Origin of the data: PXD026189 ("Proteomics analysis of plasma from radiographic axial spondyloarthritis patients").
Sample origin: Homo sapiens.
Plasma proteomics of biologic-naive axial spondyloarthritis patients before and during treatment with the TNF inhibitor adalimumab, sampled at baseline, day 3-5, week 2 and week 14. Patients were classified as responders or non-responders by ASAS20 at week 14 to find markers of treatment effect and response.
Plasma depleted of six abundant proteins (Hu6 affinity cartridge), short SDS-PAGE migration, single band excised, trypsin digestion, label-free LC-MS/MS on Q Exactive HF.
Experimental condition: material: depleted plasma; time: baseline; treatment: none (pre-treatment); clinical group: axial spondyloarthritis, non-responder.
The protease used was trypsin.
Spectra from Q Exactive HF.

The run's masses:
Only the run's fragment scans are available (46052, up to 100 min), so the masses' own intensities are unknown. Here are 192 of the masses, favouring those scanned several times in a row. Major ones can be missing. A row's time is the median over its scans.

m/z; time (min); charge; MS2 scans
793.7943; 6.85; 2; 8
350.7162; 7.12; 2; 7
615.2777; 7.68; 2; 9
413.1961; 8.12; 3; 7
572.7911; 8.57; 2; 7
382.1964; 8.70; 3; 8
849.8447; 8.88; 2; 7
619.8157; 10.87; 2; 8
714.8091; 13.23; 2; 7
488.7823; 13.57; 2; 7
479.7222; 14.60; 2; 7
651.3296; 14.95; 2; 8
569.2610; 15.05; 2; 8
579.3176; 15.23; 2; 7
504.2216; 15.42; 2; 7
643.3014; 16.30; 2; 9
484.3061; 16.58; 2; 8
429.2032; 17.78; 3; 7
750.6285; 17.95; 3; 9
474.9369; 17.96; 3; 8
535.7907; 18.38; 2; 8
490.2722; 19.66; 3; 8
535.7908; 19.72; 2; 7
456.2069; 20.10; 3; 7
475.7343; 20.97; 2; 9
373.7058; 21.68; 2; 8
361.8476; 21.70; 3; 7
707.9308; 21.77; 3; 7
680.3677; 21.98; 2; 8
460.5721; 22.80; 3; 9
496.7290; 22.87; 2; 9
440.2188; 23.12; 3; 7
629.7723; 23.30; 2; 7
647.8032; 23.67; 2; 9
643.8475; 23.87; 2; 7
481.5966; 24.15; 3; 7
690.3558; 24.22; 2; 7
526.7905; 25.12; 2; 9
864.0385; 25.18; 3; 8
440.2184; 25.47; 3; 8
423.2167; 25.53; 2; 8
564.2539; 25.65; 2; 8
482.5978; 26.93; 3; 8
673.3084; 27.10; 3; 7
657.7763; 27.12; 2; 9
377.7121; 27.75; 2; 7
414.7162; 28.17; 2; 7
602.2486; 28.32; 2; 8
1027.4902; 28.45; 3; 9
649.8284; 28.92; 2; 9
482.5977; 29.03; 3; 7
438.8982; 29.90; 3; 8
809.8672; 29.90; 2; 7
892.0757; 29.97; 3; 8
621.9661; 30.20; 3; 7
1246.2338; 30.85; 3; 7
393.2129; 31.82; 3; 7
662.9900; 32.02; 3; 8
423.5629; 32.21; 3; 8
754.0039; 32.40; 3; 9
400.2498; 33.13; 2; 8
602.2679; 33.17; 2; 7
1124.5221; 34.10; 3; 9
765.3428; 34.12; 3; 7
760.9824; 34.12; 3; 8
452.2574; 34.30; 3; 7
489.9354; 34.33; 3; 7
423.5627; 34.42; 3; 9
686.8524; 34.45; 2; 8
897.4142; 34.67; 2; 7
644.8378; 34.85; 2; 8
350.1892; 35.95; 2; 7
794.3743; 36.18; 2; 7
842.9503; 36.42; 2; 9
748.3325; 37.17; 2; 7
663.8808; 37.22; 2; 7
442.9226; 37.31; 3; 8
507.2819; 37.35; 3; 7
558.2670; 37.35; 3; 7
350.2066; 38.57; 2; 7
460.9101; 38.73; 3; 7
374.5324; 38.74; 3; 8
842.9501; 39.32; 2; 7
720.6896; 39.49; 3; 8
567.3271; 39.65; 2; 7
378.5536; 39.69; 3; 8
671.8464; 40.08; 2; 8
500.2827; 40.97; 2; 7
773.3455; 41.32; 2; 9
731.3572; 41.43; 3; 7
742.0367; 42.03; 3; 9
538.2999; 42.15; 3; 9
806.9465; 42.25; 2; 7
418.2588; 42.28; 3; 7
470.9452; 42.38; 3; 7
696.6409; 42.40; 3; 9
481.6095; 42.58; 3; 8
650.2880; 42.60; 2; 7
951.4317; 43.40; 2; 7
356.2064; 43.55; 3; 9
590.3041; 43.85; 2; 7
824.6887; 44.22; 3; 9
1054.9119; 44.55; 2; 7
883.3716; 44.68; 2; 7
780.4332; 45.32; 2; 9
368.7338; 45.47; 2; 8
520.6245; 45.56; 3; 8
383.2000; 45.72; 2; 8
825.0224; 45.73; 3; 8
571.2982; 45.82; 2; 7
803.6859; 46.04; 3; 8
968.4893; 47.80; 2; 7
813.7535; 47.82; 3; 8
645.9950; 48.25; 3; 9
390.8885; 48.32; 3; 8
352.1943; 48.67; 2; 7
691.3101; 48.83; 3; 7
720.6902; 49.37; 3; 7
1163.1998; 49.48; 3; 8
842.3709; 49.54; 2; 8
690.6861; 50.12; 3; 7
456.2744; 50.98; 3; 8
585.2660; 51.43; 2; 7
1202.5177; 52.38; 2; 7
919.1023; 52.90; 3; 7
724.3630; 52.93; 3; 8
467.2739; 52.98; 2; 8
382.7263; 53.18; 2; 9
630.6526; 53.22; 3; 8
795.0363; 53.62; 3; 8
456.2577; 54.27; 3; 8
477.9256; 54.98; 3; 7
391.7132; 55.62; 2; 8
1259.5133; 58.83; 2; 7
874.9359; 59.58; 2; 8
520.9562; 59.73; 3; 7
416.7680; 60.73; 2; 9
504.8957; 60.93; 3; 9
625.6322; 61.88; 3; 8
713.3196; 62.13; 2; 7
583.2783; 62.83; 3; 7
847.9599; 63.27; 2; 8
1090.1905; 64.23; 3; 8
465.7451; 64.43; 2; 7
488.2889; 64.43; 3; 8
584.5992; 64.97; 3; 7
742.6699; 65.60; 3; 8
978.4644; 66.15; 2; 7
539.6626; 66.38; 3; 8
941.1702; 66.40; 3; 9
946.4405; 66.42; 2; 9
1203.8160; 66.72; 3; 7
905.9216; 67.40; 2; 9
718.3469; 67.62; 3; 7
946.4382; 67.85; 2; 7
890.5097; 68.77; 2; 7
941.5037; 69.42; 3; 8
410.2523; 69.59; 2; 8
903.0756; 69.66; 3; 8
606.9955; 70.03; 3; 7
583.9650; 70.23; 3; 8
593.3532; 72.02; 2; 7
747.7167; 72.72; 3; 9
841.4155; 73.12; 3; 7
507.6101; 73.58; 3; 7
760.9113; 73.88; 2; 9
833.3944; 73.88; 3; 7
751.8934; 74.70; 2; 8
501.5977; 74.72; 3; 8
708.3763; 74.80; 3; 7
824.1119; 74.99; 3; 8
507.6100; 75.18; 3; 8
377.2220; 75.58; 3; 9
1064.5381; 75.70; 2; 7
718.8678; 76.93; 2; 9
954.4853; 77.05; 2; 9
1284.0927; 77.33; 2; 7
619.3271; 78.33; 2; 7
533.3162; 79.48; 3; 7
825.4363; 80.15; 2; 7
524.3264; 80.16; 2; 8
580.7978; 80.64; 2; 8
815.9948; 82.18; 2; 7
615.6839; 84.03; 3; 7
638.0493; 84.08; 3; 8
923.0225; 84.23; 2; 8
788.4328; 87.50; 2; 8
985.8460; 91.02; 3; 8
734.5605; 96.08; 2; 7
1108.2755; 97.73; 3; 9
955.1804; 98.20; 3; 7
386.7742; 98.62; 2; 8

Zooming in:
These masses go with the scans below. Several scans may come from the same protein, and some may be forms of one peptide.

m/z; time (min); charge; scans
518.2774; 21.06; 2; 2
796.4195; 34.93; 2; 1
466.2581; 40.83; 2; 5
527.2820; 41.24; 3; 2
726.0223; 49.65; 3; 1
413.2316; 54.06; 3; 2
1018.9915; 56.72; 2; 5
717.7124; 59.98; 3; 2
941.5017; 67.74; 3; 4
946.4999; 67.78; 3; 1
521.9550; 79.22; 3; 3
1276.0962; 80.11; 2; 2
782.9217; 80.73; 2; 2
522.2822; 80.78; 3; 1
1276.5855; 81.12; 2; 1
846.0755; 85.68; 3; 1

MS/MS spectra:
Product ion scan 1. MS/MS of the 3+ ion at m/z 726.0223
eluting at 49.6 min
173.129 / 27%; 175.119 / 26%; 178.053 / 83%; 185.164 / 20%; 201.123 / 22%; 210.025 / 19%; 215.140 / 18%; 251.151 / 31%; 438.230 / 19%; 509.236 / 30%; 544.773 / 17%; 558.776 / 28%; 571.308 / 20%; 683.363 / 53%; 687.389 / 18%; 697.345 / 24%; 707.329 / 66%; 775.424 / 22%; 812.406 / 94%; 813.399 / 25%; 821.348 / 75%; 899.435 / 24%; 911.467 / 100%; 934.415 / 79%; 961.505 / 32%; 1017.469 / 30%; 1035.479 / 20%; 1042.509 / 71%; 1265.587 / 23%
Best match: M[Oxidation]RP[Oxidation]STDTITVMVENSHGLR
Probability correct: 35%
Marked peaks: y1 at 175.12, y6 at 683.36, y7 at 812.41, y8 at 911.47, y9 at 1042.51, b7 at 821.35, b8 at 934.42, b9 at 1035.48, b11 at 1265.59, b9-H2O at 1017.47, b9-H2O++ at 509.24, b10-H2O++ at 558.78, TV-CO internal at 173.13, TV internal at 201.12, TI internal at 215.14

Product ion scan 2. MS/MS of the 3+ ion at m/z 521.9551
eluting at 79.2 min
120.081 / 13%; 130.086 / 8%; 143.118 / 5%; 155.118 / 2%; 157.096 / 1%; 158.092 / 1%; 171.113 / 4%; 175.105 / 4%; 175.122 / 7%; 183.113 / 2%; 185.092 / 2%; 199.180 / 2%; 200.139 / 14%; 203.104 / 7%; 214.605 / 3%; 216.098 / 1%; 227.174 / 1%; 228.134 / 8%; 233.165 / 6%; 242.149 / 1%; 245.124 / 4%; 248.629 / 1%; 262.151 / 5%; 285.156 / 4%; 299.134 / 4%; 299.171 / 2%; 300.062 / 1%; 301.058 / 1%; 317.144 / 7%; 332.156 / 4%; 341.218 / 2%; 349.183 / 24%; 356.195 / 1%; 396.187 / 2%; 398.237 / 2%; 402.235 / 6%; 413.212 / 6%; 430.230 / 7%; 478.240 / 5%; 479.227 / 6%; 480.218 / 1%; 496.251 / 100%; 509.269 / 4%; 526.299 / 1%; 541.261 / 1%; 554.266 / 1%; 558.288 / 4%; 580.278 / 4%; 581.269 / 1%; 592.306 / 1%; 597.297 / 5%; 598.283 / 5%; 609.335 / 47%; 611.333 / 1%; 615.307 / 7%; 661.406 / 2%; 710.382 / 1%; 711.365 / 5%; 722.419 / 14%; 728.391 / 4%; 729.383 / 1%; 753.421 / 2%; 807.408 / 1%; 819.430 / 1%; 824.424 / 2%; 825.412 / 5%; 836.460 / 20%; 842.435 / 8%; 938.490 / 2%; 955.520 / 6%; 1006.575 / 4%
Best match: TTNIQGINLLFSSR
Probability correct: 99%
Marked peaks: y1 at 175.12, y2 at 262.15, y3 at 349.18, y4 at 496.25, y4++ at 248.63, y5 at 609.34, y6 at 722.42, y7 at 836.46, y9 at 1006.58, b2 at 203.10, b3 at 317.14, b4 at 430.23, b5 at 558.29, b6 at 615.31, b7 at 728.39, b8 at 842.44, b9 at 955.52, y1-NH3 at 158.09, y2-NH3 at 245.12, y3-NH3 at 332.16, y4-H2O at 478.24, y4-NH3 at 479.23, y5-NH3 at 592.31, y7-NH3 at 819.43, b2-H2O at 185.09, b3-H2O at 299.13, b5-NH3 at 541.26, b6-H2O at 597.30, b6-NH3 at 598.28, b7-H2O at 710.38, b7-NH3 at 711.37, b8-H2O at 824.42, b8-NH3 at 825.41, b9-NH3 at 938.49, a2 at 175.11, a4 at 402.24, GI-CO internal at 143.12, GI internal at 171.11, LL-CO internal at 199.18, NI-CO internal at 200.14, TN internal at 216.10, LL internal at 227.17, NI internal at 228.13, IQ internal at 242.15, GIN internal at 285.16, IQG internal at 299.17, INL internal at 341.22, NIQ internal at 356.20, GINL internal at 398.24, NIQG internal at 413.21, imm. F at 120.08

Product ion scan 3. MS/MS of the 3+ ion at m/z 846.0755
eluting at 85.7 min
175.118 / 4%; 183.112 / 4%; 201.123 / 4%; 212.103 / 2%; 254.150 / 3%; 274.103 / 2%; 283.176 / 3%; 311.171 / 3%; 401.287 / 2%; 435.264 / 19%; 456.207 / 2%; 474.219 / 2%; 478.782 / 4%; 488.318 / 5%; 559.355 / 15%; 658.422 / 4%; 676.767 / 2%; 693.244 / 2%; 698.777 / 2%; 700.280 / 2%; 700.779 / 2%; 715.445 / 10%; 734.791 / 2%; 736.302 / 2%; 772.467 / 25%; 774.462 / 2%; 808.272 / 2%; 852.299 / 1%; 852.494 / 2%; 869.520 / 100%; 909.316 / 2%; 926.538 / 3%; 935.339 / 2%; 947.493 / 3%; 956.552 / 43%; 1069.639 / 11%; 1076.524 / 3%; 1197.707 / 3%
Best match: VTASDPLDTLGSEGALSPGGVASLLR, carrying an iron(III) ion in place of three protons (+52.911 Da) at an undetermined site
Probability correct: 90%
Marked peaks: y1 at 175.12, y3 at 401.29, y4 at 488.32, y5 at 559.36, y6 at 658.42, y7 at 715.45, y8 at 772.47, y9 at 869.52, y9++ at 435.26, y10 at 956.55, y10++ at 478.78, y11 at 1069.64, b2 at 201.12, b5 at 474.22, b8 at 852.30, y9-NH3 at 852.49, b2-H2O at 183.11, b3-H2O at 254.15, b5-H2O at 456.21, b9-H2O at 935.34, PGG internal at 212.10, ASD internal at 274.10, PGGV internal at 311.17

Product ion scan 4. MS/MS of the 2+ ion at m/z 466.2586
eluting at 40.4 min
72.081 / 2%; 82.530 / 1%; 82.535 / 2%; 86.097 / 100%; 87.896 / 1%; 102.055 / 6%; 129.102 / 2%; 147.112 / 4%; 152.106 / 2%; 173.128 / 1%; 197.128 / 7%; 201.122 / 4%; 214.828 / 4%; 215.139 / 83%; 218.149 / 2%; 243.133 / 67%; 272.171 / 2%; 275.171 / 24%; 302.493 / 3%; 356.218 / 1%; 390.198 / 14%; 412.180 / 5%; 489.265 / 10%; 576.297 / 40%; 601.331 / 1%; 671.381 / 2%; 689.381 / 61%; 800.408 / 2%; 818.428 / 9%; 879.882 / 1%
Best match: LELSVDGAK
Probability correct: 99%
Marked peaks: y1 at 147.11, y2 at 218.15, y3 at 275.17, y4 at 390.20, y5 at 489.27, y6 at 576.30, y7 at 689.38, y8 at 818.43, b2 at 243.13, b3 at 356.22, y1-H2O at 129.10, y2-NH3 at 201.12, y8-H2O at 800.41, a2 at 215.14, imm. V at 72.08, imm. L/I at 86.10, imm. E at 102.06

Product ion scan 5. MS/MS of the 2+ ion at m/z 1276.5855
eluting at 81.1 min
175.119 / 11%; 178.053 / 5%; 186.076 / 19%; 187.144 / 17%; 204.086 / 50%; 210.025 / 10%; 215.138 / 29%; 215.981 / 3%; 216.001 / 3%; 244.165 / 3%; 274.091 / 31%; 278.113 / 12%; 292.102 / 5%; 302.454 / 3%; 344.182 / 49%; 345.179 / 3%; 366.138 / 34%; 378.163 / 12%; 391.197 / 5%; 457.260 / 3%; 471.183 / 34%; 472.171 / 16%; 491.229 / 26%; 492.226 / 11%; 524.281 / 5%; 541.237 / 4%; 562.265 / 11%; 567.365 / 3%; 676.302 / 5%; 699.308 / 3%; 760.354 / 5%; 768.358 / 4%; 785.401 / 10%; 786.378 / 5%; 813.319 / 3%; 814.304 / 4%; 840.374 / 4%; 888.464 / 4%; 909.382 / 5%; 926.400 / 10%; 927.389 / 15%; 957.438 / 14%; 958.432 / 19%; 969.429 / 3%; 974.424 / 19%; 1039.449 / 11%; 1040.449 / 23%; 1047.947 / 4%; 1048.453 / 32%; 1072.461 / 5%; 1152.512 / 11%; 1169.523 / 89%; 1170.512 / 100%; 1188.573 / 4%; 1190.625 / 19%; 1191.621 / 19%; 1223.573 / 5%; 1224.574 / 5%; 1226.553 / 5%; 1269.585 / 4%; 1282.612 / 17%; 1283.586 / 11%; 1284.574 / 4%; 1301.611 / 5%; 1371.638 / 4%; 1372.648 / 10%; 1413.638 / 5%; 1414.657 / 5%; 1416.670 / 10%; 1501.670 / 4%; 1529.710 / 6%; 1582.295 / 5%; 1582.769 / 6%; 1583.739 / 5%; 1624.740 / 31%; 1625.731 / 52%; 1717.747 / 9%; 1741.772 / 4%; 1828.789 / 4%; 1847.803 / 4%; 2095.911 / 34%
Best match: TLEIPGNSDPN[Deamidated]MIPDGDFNSYVR
Probability correct: 25%
Alternatives: TLEIPGNSDPNMIPDGDFN[Deamidated]SYVR, 15%
These differ only in where the modification sits.
Marked peaks (top candidate): y1 at 175.12, y4 at 524.28, y6 at 785.40, y8 at 957.44, y9 at 1072.46, y10 at 1169.52, y11 at 1282.61, y12 at 1413.64, y14 at 1625.73, y19 at 2095.91, y19++ at 1048.45, b2 at 215.14, b3 at 344.18, b4 at 457.26, y6-NH3 at 768.36, y10-NH3 at 1152.51, y19-H2O++ at 1039.45, a2 at 187.14, PGNSD internal at 471.18

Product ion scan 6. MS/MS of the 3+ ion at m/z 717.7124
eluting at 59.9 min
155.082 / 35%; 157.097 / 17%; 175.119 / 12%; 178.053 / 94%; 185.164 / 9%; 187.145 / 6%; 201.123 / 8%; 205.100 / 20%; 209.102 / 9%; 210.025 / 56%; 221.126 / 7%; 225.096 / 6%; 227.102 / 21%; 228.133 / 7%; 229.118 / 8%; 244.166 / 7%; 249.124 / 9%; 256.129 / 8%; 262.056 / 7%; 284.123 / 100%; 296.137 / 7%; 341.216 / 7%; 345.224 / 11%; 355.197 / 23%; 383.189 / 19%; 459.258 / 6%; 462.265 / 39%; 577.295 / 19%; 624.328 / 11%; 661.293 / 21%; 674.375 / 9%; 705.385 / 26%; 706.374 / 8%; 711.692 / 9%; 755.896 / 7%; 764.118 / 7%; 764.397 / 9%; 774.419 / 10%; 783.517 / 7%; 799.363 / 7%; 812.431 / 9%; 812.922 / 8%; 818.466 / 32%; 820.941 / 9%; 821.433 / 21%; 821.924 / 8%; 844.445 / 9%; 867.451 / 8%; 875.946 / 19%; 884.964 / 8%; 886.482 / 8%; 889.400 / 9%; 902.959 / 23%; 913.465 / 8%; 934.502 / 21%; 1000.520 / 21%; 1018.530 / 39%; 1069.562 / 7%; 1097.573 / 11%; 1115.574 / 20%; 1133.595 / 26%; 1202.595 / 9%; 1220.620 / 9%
Best match: GPEVQLVAHSPW[Dioxidation]LKDSLSR
Probability correct: 90%
Marked peaks: y1 at 175.12, y4 at 462.27, y5 at 577.30, y6 at 705.39, y7 at 818.47, y9 at 1133.60, y10 at 1220.62, y13++ at 764.40, y14++ at 820.94, y15++ at 884.96, y16++ at 934.50, b2 at 155.08, b3 at 284.12, b4 at 383.19, b6 at 624.33, b10 at 1018.53, b11 at 1115.57, y10-H2O at 1202.60, y13-NH3++ at 755.90, y14-NH3++ at 812.43, b7-NH3 at 706.37, b10-H2O at 1000.52, b11-H2O at 1097.57, a3 at 256.13, a4 at 355.20, SL internal at 201.12, AH internal at 209.10, HS internal at 225.10, PE internal at 227.10, VQ internal at 228.13, EV internal at 229.12, AHS internal at 296.14, VQL internal at 341.22

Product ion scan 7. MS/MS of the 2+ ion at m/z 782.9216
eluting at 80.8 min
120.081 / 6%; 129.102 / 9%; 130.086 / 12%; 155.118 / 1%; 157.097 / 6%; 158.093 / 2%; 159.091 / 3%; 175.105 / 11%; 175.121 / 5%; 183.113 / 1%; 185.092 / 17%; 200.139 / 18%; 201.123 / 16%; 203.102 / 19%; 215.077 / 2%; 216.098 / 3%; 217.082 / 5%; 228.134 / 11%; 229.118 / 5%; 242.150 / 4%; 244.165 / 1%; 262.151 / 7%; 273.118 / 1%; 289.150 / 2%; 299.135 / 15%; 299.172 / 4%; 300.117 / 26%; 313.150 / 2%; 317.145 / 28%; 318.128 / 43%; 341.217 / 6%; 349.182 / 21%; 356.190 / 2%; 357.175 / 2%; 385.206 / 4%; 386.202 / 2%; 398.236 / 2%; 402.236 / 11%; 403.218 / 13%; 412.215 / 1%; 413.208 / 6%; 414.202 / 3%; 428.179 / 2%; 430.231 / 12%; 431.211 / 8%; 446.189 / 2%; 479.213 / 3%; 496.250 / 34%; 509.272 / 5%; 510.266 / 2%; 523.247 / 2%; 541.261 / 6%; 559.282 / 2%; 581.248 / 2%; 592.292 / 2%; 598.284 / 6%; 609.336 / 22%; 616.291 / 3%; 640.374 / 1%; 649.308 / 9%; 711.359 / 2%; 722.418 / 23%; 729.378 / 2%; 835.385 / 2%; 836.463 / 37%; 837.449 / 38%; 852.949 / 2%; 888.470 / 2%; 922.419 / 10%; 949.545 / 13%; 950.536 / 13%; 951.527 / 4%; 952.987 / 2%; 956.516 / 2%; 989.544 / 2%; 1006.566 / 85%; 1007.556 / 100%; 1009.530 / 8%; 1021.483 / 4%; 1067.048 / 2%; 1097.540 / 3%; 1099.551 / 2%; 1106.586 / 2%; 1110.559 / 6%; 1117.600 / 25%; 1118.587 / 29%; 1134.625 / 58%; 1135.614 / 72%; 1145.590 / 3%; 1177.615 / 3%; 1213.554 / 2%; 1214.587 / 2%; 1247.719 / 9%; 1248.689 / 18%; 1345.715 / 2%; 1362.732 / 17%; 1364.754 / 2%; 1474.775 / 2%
Against scan 2, the neutral mass is about 0.99 Da heavier. The peaks in common include that scan's y1, y2, y3, y4, y5, y6, y7 and y9. Moved by the same mass: that scan's b6 to 616.29, b7 to 729.38, b9 to 956.52.
Best match: TTNIQ[Deamidated]GINLLFSSR
Probability correct: 99%
Marked peaks: y1 at 175.12, y2 at 262.15, y3 at 349.18, y4 at 496.25, y5 at 609.34, y6 at 722.42, y7 at 836.46, y8 at 949.55, y9 at 1006.57, y10 at 1135.61, y11 at 1248.69, y12 at 1362.73, b2 at 203.10, b3 at 317.15, b4 at 430.23, b6 at 616.29, b7 at 729.38, b9 at 956.52, y1-NH3 at 158.09, y9-NH3 at 989.54, y10-H2O at 1117.60, y10-NH3 at 1118.59, y12-NH3 at 1345.72, b2-H2O at 185.09, b3-H2O at 299.14, b3-NH3 at 300.12, b4-H2O at 412.22, b4-NH3 at 413.21, b5-H2O at 541.26, b6-H2O at 598.28, b7-H2O at 711.36, a2 at 175.11, a3 at 289.15, a4 at 402.24, NI-CO internal at 200.14, TN internal at 216.10, NI internal at 228.13, INL internal at 341.22, NIQ[Deamidated] internal at 357.18, imm. F at 120.08

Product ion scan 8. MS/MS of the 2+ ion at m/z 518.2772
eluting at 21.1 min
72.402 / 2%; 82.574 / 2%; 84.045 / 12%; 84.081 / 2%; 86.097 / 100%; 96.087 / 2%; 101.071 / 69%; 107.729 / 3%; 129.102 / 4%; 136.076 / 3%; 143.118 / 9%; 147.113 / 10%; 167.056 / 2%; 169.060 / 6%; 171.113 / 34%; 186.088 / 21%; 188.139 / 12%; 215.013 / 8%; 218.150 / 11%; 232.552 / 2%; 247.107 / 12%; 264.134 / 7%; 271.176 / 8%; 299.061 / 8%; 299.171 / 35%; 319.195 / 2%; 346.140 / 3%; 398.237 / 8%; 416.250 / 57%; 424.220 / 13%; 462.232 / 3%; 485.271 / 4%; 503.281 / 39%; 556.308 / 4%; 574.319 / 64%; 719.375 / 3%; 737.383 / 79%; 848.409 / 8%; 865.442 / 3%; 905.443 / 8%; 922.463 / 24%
Best match: LGQYASPTAK
Probability correct: 99%
Marked peaks: y1 at 147.11, y2 at 218.15, y3 at 319.20, y4 at 416.25, y5 at 503.28, y6 at 574.32, y7 at 737.38, y8 at 865.44, y9 at 922.46, b2 at 171.11, b3 at 299.17, b4 at 462.23, y1-H2O at 129.10, y4-H2O at 398.24, y5-H2O at 485.27, y6-H2O at 556.31, y7-H2O at 719.38, y8-NH3 at 848.41, y8-H2O++ at 424.22, y9-NH3 at 905.44, a2 at 143.12, a3 at 271.18, GQ internal at 186.09, imm. Q-NH3 at 84.05, imm. K-NH3 at 84.08, imm. L/I at 86.10, imm. Q at 101.07, imm. Y at 136.08

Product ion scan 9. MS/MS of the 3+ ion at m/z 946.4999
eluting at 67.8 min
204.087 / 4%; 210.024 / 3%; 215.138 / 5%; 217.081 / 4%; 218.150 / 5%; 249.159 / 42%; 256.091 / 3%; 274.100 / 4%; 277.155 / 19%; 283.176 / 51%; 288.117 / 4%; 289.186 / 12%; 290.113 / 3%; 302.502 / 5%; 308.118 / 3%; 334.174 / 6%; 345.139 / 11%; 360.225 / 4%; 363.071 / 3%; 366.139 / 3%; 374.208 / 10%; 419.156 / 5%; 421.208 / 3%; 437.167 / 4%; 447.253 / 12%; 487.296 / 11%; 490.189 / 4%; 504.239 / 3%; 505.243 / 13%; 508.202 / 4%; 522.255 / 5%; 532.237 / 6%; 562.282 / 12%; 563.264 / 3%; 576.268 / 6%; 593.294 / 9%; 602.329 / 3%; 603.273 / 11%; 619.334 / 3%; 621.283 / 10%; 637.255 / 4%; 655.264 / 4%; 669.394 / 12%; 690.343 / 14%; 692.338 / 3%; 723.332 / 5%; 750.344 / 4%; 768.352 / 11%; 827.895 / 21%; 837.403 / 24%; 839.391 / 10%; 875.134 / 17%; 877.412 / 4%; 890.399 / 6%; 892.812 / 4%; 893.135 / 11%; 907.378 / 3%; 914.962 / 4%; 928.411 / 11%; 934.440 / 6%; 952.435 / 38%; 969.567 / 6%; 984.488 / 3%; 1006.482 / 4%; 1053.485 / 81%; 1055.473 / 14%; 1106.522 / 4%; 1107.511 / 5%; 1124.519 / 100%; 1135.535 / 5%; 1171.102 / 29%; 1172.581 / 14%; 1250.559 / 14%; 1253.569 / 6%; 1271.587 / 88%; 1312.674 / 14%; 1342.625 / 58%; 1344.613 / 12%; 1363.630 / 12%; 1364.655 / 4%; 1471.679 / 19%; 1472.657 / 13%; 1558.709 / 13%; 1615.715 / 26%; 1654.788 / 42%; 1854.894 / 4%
Best match: ITPGKPYILTVPGHLDEM[Dioxidation]QLDIQAR
Probability correct: 90%
Marked peaks: y3 at 374.21, y4 at 487.30, y5 at 602.33, y8 at 1006.48, y9 at 1135.54, y10 at 1250.56, y11 at 1363.63, y14 at 1654.79, y14++ at 827.90, y16 at 1854.89, y17++ at 984.49, y20++ at 1171.10, b2 at 215.14, b5++ at 249.16, b13++ at 669.39

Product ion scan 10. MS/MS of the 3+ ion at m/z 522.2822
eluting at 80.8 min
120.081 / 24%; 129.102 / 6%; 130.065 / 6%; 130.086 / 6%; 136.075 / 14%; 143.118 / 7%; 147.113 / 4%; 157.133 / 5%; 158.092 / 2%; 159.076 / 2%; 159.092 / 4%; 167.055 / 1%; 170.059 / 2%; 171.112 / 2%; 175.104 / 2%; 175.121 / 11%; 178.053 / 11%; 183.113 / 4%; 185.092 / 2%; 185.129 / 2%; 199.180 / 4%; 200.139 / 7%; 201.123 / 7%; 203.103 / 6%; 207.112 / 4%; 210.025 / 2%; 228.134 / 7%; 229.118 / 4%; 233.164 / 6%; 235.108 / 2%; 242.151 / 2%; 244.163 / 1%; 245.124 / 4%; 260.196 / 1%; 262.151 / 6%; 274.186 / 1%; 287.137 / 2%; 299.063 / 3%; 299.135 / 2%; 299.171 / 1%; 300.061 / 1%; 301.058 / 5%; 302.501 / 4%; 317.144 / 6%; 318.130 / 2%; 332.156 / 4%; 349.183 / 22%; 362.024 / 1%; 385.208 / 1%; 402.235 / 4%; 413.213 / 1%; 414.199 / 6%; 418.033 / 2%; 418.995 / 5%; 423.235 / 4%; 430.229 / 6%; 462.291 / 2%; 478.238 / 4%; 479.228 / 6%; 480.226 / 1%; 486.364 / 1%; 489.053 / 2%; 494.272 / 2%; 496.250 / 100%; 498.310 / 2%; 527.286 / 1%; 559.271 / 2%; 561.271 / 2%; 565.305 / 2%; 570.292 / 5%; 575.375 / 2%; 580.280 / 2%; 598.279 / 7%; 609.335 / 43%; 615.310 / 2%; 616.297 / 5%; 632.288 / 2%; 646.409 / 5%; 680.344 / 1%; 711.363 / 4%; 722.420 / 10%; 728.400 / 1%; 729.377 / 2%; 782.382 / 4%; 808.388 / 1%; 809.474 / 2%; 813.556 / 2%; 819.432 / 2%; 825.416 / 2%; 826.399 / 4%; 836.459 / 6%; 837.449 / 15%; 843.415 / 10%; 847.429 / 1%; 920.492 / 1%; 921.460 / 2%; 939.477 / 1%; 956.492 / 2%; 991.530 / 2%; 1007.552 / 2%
Same neutral mass as scan 7, at another charge and at about the same time. Shared peaks include scan 7's b7, y1, y2, y3, y4, y5, y6 and y7.
Best match: TTNIQ[Deamidated]GINLLFSSR
Probability correct: 95%
Marked peaks: y1 at 175.12, y2 at 262.15, y3 at 349.18, y4 at 496.25, y5 at 609.34, y6 at 722.42, y7 at 836.46, b2 at 203.10, b3 at 317.14, b4 at 430.23, b5 at 559.27, b6 at 616.30, b7 at 729.38, b8 at 843.42, y1-NH3 at 158.09, y2-NH3 at 245.12, y3-NH3 at 332.16, y4-H2O at 478.24, y4-NH3 at 479.23, y7-NH3 at 819.43, b2-H2O at 185.09, b3-H2O at 299.14, b6-H2O at 598.28, b7-H2O at 711.36, b8-H2O at 825.42, b8-NH3 at 826.40, b9-NH3 at 939.48, a4 at 402.24, GI-CO internal at 143.12, GI internal at 171.11, NI-CO internal at 200.14, FS-CO internal at 207.11, NI internal at 228.13, FS internal at 235.11, NIQ[Deamidated]G internal at 414.20, imm. F at 120.08

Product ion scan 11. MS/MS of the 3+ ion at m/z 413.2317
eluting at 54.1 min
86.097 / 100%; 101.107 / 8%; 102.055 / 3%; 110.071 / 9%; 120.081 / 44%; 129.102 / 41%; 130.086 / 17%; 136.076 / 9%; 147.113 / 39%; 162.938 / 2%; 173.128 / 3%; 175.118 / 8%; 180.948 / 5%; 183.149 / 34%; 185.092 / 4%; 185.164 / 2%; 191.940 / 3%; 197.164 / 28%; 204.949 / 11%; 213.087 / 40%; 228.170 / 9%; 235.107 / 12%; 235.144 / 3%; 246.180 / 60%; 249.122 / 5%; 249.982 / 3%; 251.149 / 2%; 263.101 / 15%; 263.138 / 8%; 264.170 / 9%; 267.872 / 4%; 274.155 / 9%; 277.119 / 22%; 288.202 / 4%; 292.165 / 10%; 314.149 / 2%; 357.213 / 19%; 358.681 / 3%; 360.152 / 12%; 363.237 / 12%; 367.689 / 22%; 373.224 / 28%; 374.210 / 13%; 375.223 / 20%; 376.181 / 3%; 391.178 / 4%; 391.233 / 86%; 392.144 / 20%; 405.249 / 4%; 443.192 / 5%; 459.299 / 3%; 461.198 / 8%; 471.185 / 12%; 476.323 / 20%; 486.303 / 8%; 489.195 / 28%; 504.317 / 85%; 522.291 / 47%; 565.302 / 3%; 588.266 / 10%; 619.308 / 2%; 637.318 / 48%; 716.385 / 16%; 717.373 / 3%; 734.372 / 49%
Best match: KYVLPN[Deamidated]FEVK
Probability correct: 99%
Marked peaks: y1 at 147.11, y2 at 246.18, y3 at 375.22, y4 at 522.29, y5 at 637.32, y6 at 734.37, y6++ at 367.69, b2 at 292.17, b3 at 391.23, b4 at 504.32, y1-H2O at 129.10, y1-NH3 at 130.09, y2-H2O at 228.17, y3-H2O at 357.21, y5-H2O at 619.31, y6-H2O++ at 358.68, b2-H2O at 274.16, b3-H2O at 373.22, b3-NH3 at 374.21, b4-H2O at 486.30, a1 at 101.11, a2 at 264.17, a3 at 363.24, a4 at 476.32, PN[Deamidated]-CO internal at 185.09, PN[Deamidated] internal at 213.09, N[Deamidated]F-CO internal at 235.11, YV-CO internal at 235.14, FE-CO internal at 249.12, N[Deamidated]F internal at 263.10, YV internal at 263.14, FE internal at 277.12, PN[Deamidated]F internal at 360.15, N[Deamidated]FE internal at 392.14, PN[Deamidated]FE internal at 489.20, PN[Deamidated]FEV internal at 588.27, imm. L/I at 86.10, imm. E at 102.06, imm. F at 120.08, imm. Y at 136.08

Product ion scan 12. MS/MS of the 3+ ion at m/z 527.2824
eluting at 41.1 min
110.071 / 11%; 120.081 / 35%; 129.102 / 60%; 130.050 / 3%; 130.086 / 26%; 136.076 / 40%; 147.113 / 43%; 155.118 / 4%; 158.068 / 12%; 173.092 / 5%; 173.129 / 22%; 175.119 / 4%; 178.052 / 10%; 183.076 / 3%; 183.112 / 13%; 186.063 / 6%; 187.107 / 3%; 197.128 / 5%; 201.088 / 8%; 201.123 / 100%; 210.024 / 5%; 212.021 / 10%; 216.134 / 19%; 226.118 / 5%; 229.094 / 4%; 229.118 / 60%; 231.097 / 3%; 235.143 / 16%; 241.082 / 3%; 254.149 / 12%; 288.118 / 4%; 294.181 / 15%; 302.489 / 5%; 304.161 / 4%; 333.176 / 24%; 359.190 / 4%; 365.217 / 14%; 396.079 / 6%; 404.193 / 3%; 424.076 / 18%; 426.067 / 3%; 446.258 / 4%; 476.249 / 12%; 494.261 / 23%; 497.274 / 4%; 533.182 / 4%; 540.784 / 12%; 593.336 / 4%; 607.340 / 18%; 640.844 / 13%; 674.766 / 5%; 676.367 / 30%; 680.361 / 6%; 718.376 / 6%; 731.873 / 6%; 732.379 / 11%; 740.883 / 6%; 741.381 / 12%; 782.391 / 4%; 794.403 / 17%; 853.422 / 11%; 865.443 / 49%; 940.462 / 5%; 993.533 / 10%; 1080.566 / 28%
Best match: VEASISKANSFLGEK
Probability correct: 99%
Marked peaks: y1 at 147.11, y3 at 333.18, y4 at 446.26, y5 at 593.34, y6 at 680.36, y7 at 794.40, y8 at 865.44, y9 at 993.53, y9++ at 497.27, y10 at 1080.57, y10++ at 540.78, y12++ at 640.84, y13++ at 676.37, y14++ at 740.88, b2 at 229.12, b10++ at 494.26, y1-H2O at 129.10, y1-NH3 at 130.09, y14-H2O++ at 731.87, y14-NH3++ at 732.38, a2 at 201.12, EA-CO internal at 173.09, EA-H2O internal at 183.08, EA internal at 201.09, SK internal at 216.13, EAS internal at 288.12, ASIS internal at 359.19, imm. F at 120.08

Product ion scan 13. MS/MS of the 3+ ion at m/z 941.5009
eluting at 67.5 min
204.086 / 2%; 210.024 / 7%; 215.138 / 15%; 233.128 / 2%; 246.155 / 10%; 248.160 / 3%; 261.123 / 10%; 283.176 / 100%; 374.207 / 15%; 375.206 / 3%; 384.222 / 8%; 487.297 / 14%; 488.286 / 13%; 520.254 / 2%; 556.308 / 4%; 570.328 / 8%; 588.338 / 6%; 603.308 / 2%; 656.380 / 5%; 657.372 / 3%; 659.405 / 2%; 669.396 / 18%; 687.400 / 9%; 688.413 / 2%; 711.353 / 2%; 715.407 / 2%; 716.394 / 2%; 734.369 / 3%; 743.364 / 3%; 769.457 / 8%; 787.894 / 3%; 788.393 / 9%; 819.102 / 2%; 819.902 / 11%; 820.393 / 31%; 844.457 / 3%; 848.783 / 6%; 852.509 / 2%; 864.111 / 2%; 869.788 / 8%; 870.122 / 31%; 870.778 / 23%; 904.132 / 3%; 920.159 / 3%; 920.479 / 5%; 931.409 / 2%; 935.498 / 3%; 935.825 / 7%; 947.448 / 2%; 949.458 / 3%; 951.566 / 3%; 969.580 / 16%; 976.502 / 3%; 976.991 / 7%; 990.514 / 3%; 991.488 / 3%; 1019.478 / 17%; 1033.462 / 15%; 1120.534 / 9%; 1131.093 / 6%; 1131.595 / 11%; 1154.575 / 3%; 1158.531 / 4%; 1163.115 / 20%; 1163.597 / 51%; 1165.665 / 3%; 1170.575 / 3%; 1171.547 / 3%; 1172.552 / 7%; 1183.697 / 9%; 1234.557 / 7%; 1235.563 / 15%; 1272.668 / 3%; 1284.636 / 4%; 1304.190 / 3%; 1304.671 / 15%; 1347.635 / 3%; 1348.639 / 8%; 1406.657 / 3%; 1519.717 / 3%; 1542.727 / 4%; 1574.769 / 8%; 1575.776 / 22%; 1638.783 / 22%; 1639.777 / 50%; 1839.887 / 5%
Compared with scan 9, this peptide measures about 15.00 Da lighter. Recurring here: scan 9's b2 and b13++. Shifted by that mass: scan 9's y8 to 991.49, y9 to 1120.53, y10 to 1235.56, y11 to 1348.64, y14 to 1639.78.
Best match: ITPGKPYILTVPGHLDEM[Oxidation]QLDIQ[Deamidated]AR
Probability correct: 95%
Marked peaks: y2 at 246.16, y3 at 375.21, y4 at 488.29, y5 at 603.31, y6 at 716.39, y7 at 844.46, y8 at 991.49, y9 at 1120.53, y10 at 1235.56, y11 at 1348.64, y12++ at 743.36, y13 at 1542.73, y14 at 1639.78, y14++ at 820.39, y16 at 1839.89, y17++ at 976.99, y20++ at 1163.60, y23++ at 1304.67, y23+++ at 870.12, b2 at 215.14, b11 at 1183.70, b13++ at 669.40, y11-CH4SO at 1284.64, y12-CH4SO++ at 711.35, y14-CH4SO at 1575.78, y14-CH4SO++ at 788.39, y20-CH4SO++ at 1131.60, y20-H2O++ at 1154.58, b8-H2O at 852.51, precursor-CH4SO+++ at 920.16, precursor-H2O+++ at 935.50, precursor-NH3+++ at 935.83, PGK internal at 283.18, PYI internal at 374.21, TPGK internal at 384.22, PGHLD internal at 520.25, PYILT internal at 588.34, PGKPYI internal at 656.38

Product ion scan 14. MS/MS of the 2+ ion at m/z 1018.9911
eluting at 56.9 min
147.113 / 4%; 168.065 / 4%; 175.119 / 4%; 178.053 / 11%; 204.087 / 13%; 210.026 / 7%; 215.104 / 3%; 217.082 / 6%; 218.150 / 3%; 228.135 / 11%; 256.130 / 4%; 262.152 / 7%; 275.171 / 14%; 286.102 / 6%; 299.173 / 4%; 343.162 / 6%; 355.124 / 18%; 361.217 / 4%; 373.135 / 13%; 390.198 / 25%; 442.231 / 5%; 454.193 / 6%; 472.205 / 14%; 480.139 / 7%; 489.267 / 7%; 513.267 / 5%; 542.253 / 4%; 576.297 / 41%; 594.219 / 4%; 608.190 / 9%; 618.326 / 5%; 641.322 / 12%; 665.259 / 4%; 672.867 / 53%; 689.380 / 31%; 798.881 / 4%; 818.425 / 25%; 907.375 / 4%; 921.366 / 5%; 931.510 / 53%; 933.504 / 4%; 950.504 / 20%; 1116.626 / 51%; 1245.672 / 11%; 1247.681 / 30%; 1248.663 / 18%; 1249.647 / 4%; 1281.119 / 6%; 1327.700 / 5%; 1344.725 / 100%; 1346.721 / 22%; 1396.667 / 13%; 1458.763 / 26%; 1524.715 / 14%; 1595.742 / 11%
Compared with scan 4, the neutral mass is about 1105.46 Da heavier. Recurring here: scan 4's y1, y2, y3, y4, y5, y6, y7 and y8.
Best match: VDVQAGAC[Trioxidation]EGKLELSVDGAK
Probability correct: 90%
Marked peaks: y1 at 147.11, y2 at 218.15, y3 at 275.17, y4 at 390.20, y5 at 489.27, y6 at 576.30, y7 at 689.38, y8 at 818.43, y9 at 931.51, y11 at 1116.63, y12 at 1245.67, y13 at 1396.67, y15 at 1524.72, y16 at 1595.74, b2 at 215.10, b4 at 442.23, b5 at 513.27, b7 at 641.32, b9 at 921.37, VQ internal at 228.14, VQA internal at 299.17, DVQ internal at 343.16

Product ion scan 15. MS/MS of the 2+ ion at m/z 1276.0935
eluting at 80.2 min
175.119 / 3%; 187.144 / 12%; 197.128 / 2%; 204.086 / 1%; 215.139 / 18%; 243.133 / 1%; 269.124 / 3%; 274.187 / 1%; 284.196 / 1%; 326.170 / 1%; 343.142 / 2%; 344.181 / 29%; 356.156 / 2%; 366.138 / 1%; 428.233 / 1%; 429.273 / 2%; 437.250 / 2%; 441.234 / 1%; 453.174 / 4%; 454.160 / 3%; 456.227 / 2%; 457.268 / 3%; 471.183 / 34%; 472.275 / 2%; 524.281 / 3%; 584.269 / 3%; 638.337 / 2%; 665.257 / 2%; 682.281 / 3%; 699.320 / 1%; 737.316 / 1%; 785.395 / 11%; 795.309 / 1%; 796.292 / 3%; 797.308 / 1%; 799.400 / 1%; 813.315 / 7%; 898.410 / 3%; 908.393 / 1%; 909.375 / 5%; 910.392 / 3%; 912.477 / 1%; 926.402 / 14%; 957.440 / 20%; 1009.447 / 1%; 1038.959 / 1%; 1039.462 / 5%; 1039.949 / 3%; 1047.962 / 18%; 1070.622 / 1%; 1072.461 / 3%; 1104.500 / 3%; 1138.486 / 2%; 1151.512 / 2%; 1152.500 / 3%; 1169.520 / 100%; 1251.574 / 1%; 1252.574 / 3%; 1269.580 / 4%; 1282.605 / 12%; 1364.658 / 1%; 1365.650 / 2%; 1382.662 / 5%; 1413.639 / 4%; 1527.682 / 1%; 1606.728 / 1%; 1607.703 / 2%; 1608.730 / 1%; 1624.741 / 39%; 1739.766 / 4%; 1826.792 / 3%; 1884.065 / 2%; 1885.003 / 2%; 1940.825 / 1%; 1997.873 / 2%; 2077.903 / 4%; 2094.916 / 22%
Best match: TLEIPGNSDPNMIPDGDFNSYVR
Probability correct: 99%
Marked peaks: y1 at 175.12, y2 at 274.19, y3 at 437.25, y4 at 524.28, y6 at 785.40, y8 at 957.44, y9 at 1072.46, y10 at 1169.52, y11 at 1282.61, y12 at 1413.64, y13 at 1527.68, y14 at 1624.74, y15 at 1739.77, y16 at 1826.79, y17 at 1940.83, y18 at 1997.87, y19 at 2094.92, y19++ at 1047.96, y20++ at 1104.50, b2 at 215.14, b3 at 344.18, b4 at 457.27, b12 at 1269.58, b13 at 1382.66, y10-H2O at 1151.51, y10-NH3 at 1152.50, y14-H2O at 1606.73, y14-NH3 at 1607.70, y19-NH3 at 2077.90, y19-H2O++ at 1038.96, b2-H2O at 197.13, b3-H2O at 326.17, b12-H2O at 1251.57, b13-H2O at 1364.66, a2 at 187.14, a4 at 429.27, LE internal at 243.13, PGN internal at 269.12, PNM internal at 343.14, PGNS internal at 356.16, PNMI internal at 456.23, PGNSD internal at 471.18

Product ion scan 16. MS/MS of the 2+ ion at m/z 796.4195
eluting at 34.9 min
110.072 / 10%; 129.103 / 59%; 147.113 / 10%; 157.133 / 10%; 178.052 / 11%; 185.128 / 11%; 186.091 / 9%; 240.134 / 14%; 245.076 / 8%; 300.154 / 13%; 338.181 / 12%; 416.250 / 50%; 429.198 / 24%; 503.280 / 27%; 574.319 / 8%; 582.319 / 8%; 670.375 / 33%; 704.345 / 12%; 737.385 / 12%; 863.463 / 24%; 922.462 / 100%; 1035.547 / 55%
Compared with scan 8, this peptide measures about 556.28 Da heavier. Recurring here: scan 8's y1, y4, y5, y6, y7 and y9.
Best match: AIN[Deamidated]EKLGQYASPTAK
Probability correct: 98%
Marked peaks: y1 at 147.11, y4 at 416.25, y5 at 503.28, y6 at 574.32, y7 at 737.39, y9 at 922.46, y10 at 1035.55, y11++ at 582.32, b2 at 185.13, b3 at 300.15, b4 at 429.20, b6 at 670.38, y1-H2O at 129.10, a2 at 157.13, N[Deamidated]E internal at 245.08

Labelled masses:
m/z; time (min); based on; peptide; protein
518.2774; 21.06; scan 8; LGQYASPTAK; C4A (or a close relative)
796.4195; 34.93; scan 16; AIN[Deamidated]EKLGQYASPTAK; C4A (or a close relative)
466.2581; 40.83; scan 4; LELSVDGAK; C4A (or a close relative)
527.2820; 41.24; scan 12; VEASISKANSFLGEK; C4A
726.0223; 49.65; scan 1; M[Oxidation]RP[Oxidation]STDTITVMVENSHGLR (only a guess); C4A (or a close relative), if the peptide is right
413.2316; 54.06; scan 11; KYVLPN[Deamidated]FEVK; C4A (or a close relative)
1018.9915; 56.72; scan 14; VDVQAGAC[Trioxidation]EGKLELSVDGAK; C4A (or a close relative)
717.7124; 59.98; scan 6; GPEVQLVAHSPW[Dioxidation]LKDSLSR; C4A (or a close relative)
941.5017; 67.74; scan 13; ITPGKPYILTVPGHLDEM[Oxidation]QLDIQ[Deamidated]AR; C4A (or a close relative)
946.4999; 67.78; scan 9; ITPGKPYILTVPGHLDEM[Dioxidation]QLDIQAR; C4A (or a close relative)
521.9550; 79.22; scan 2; TTNIQGINLLFSSR; C4A (or a close relative)
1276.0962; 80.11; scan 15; TLEIPGNSDPNMIPDGDFNSYVR; C4A (or a close relative)
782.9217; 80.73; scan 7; TTNIQ[Deamidated]GINLLFSSR; C4A (or a close relative)
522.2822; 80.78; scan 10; TTNIQ[Deamidated]GINLLFSSR; C4A (or a close relative)
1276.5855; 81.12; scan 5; TLEIPGNSDPN[Deamidated]MIPDGDFNSYVR (only a guess); C4A (or a close relative), if the peptide is right
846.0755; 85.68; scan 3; VTASDPLDTLGSEGALSPGGVASLLR and an iron(III) ion in place of three protons (+52.911 Da), position not fixed by the fragments; C4A (or a close relative)

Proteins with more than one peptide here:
- Scans 2, 3, 4, 6, 7, 8, 9, 10, 11, 12, 13, 14, 15 and 16: 11 peptides of Complement C4-A (C4A, P0C0L4). These scans cover residues 105-137, 235-269, 560-579, 686-700, 957-1005 and 1168-1182 of its 1744 residues. 10 of the peptides could also come from a close relative. Scans 1 and 5 may belong here too.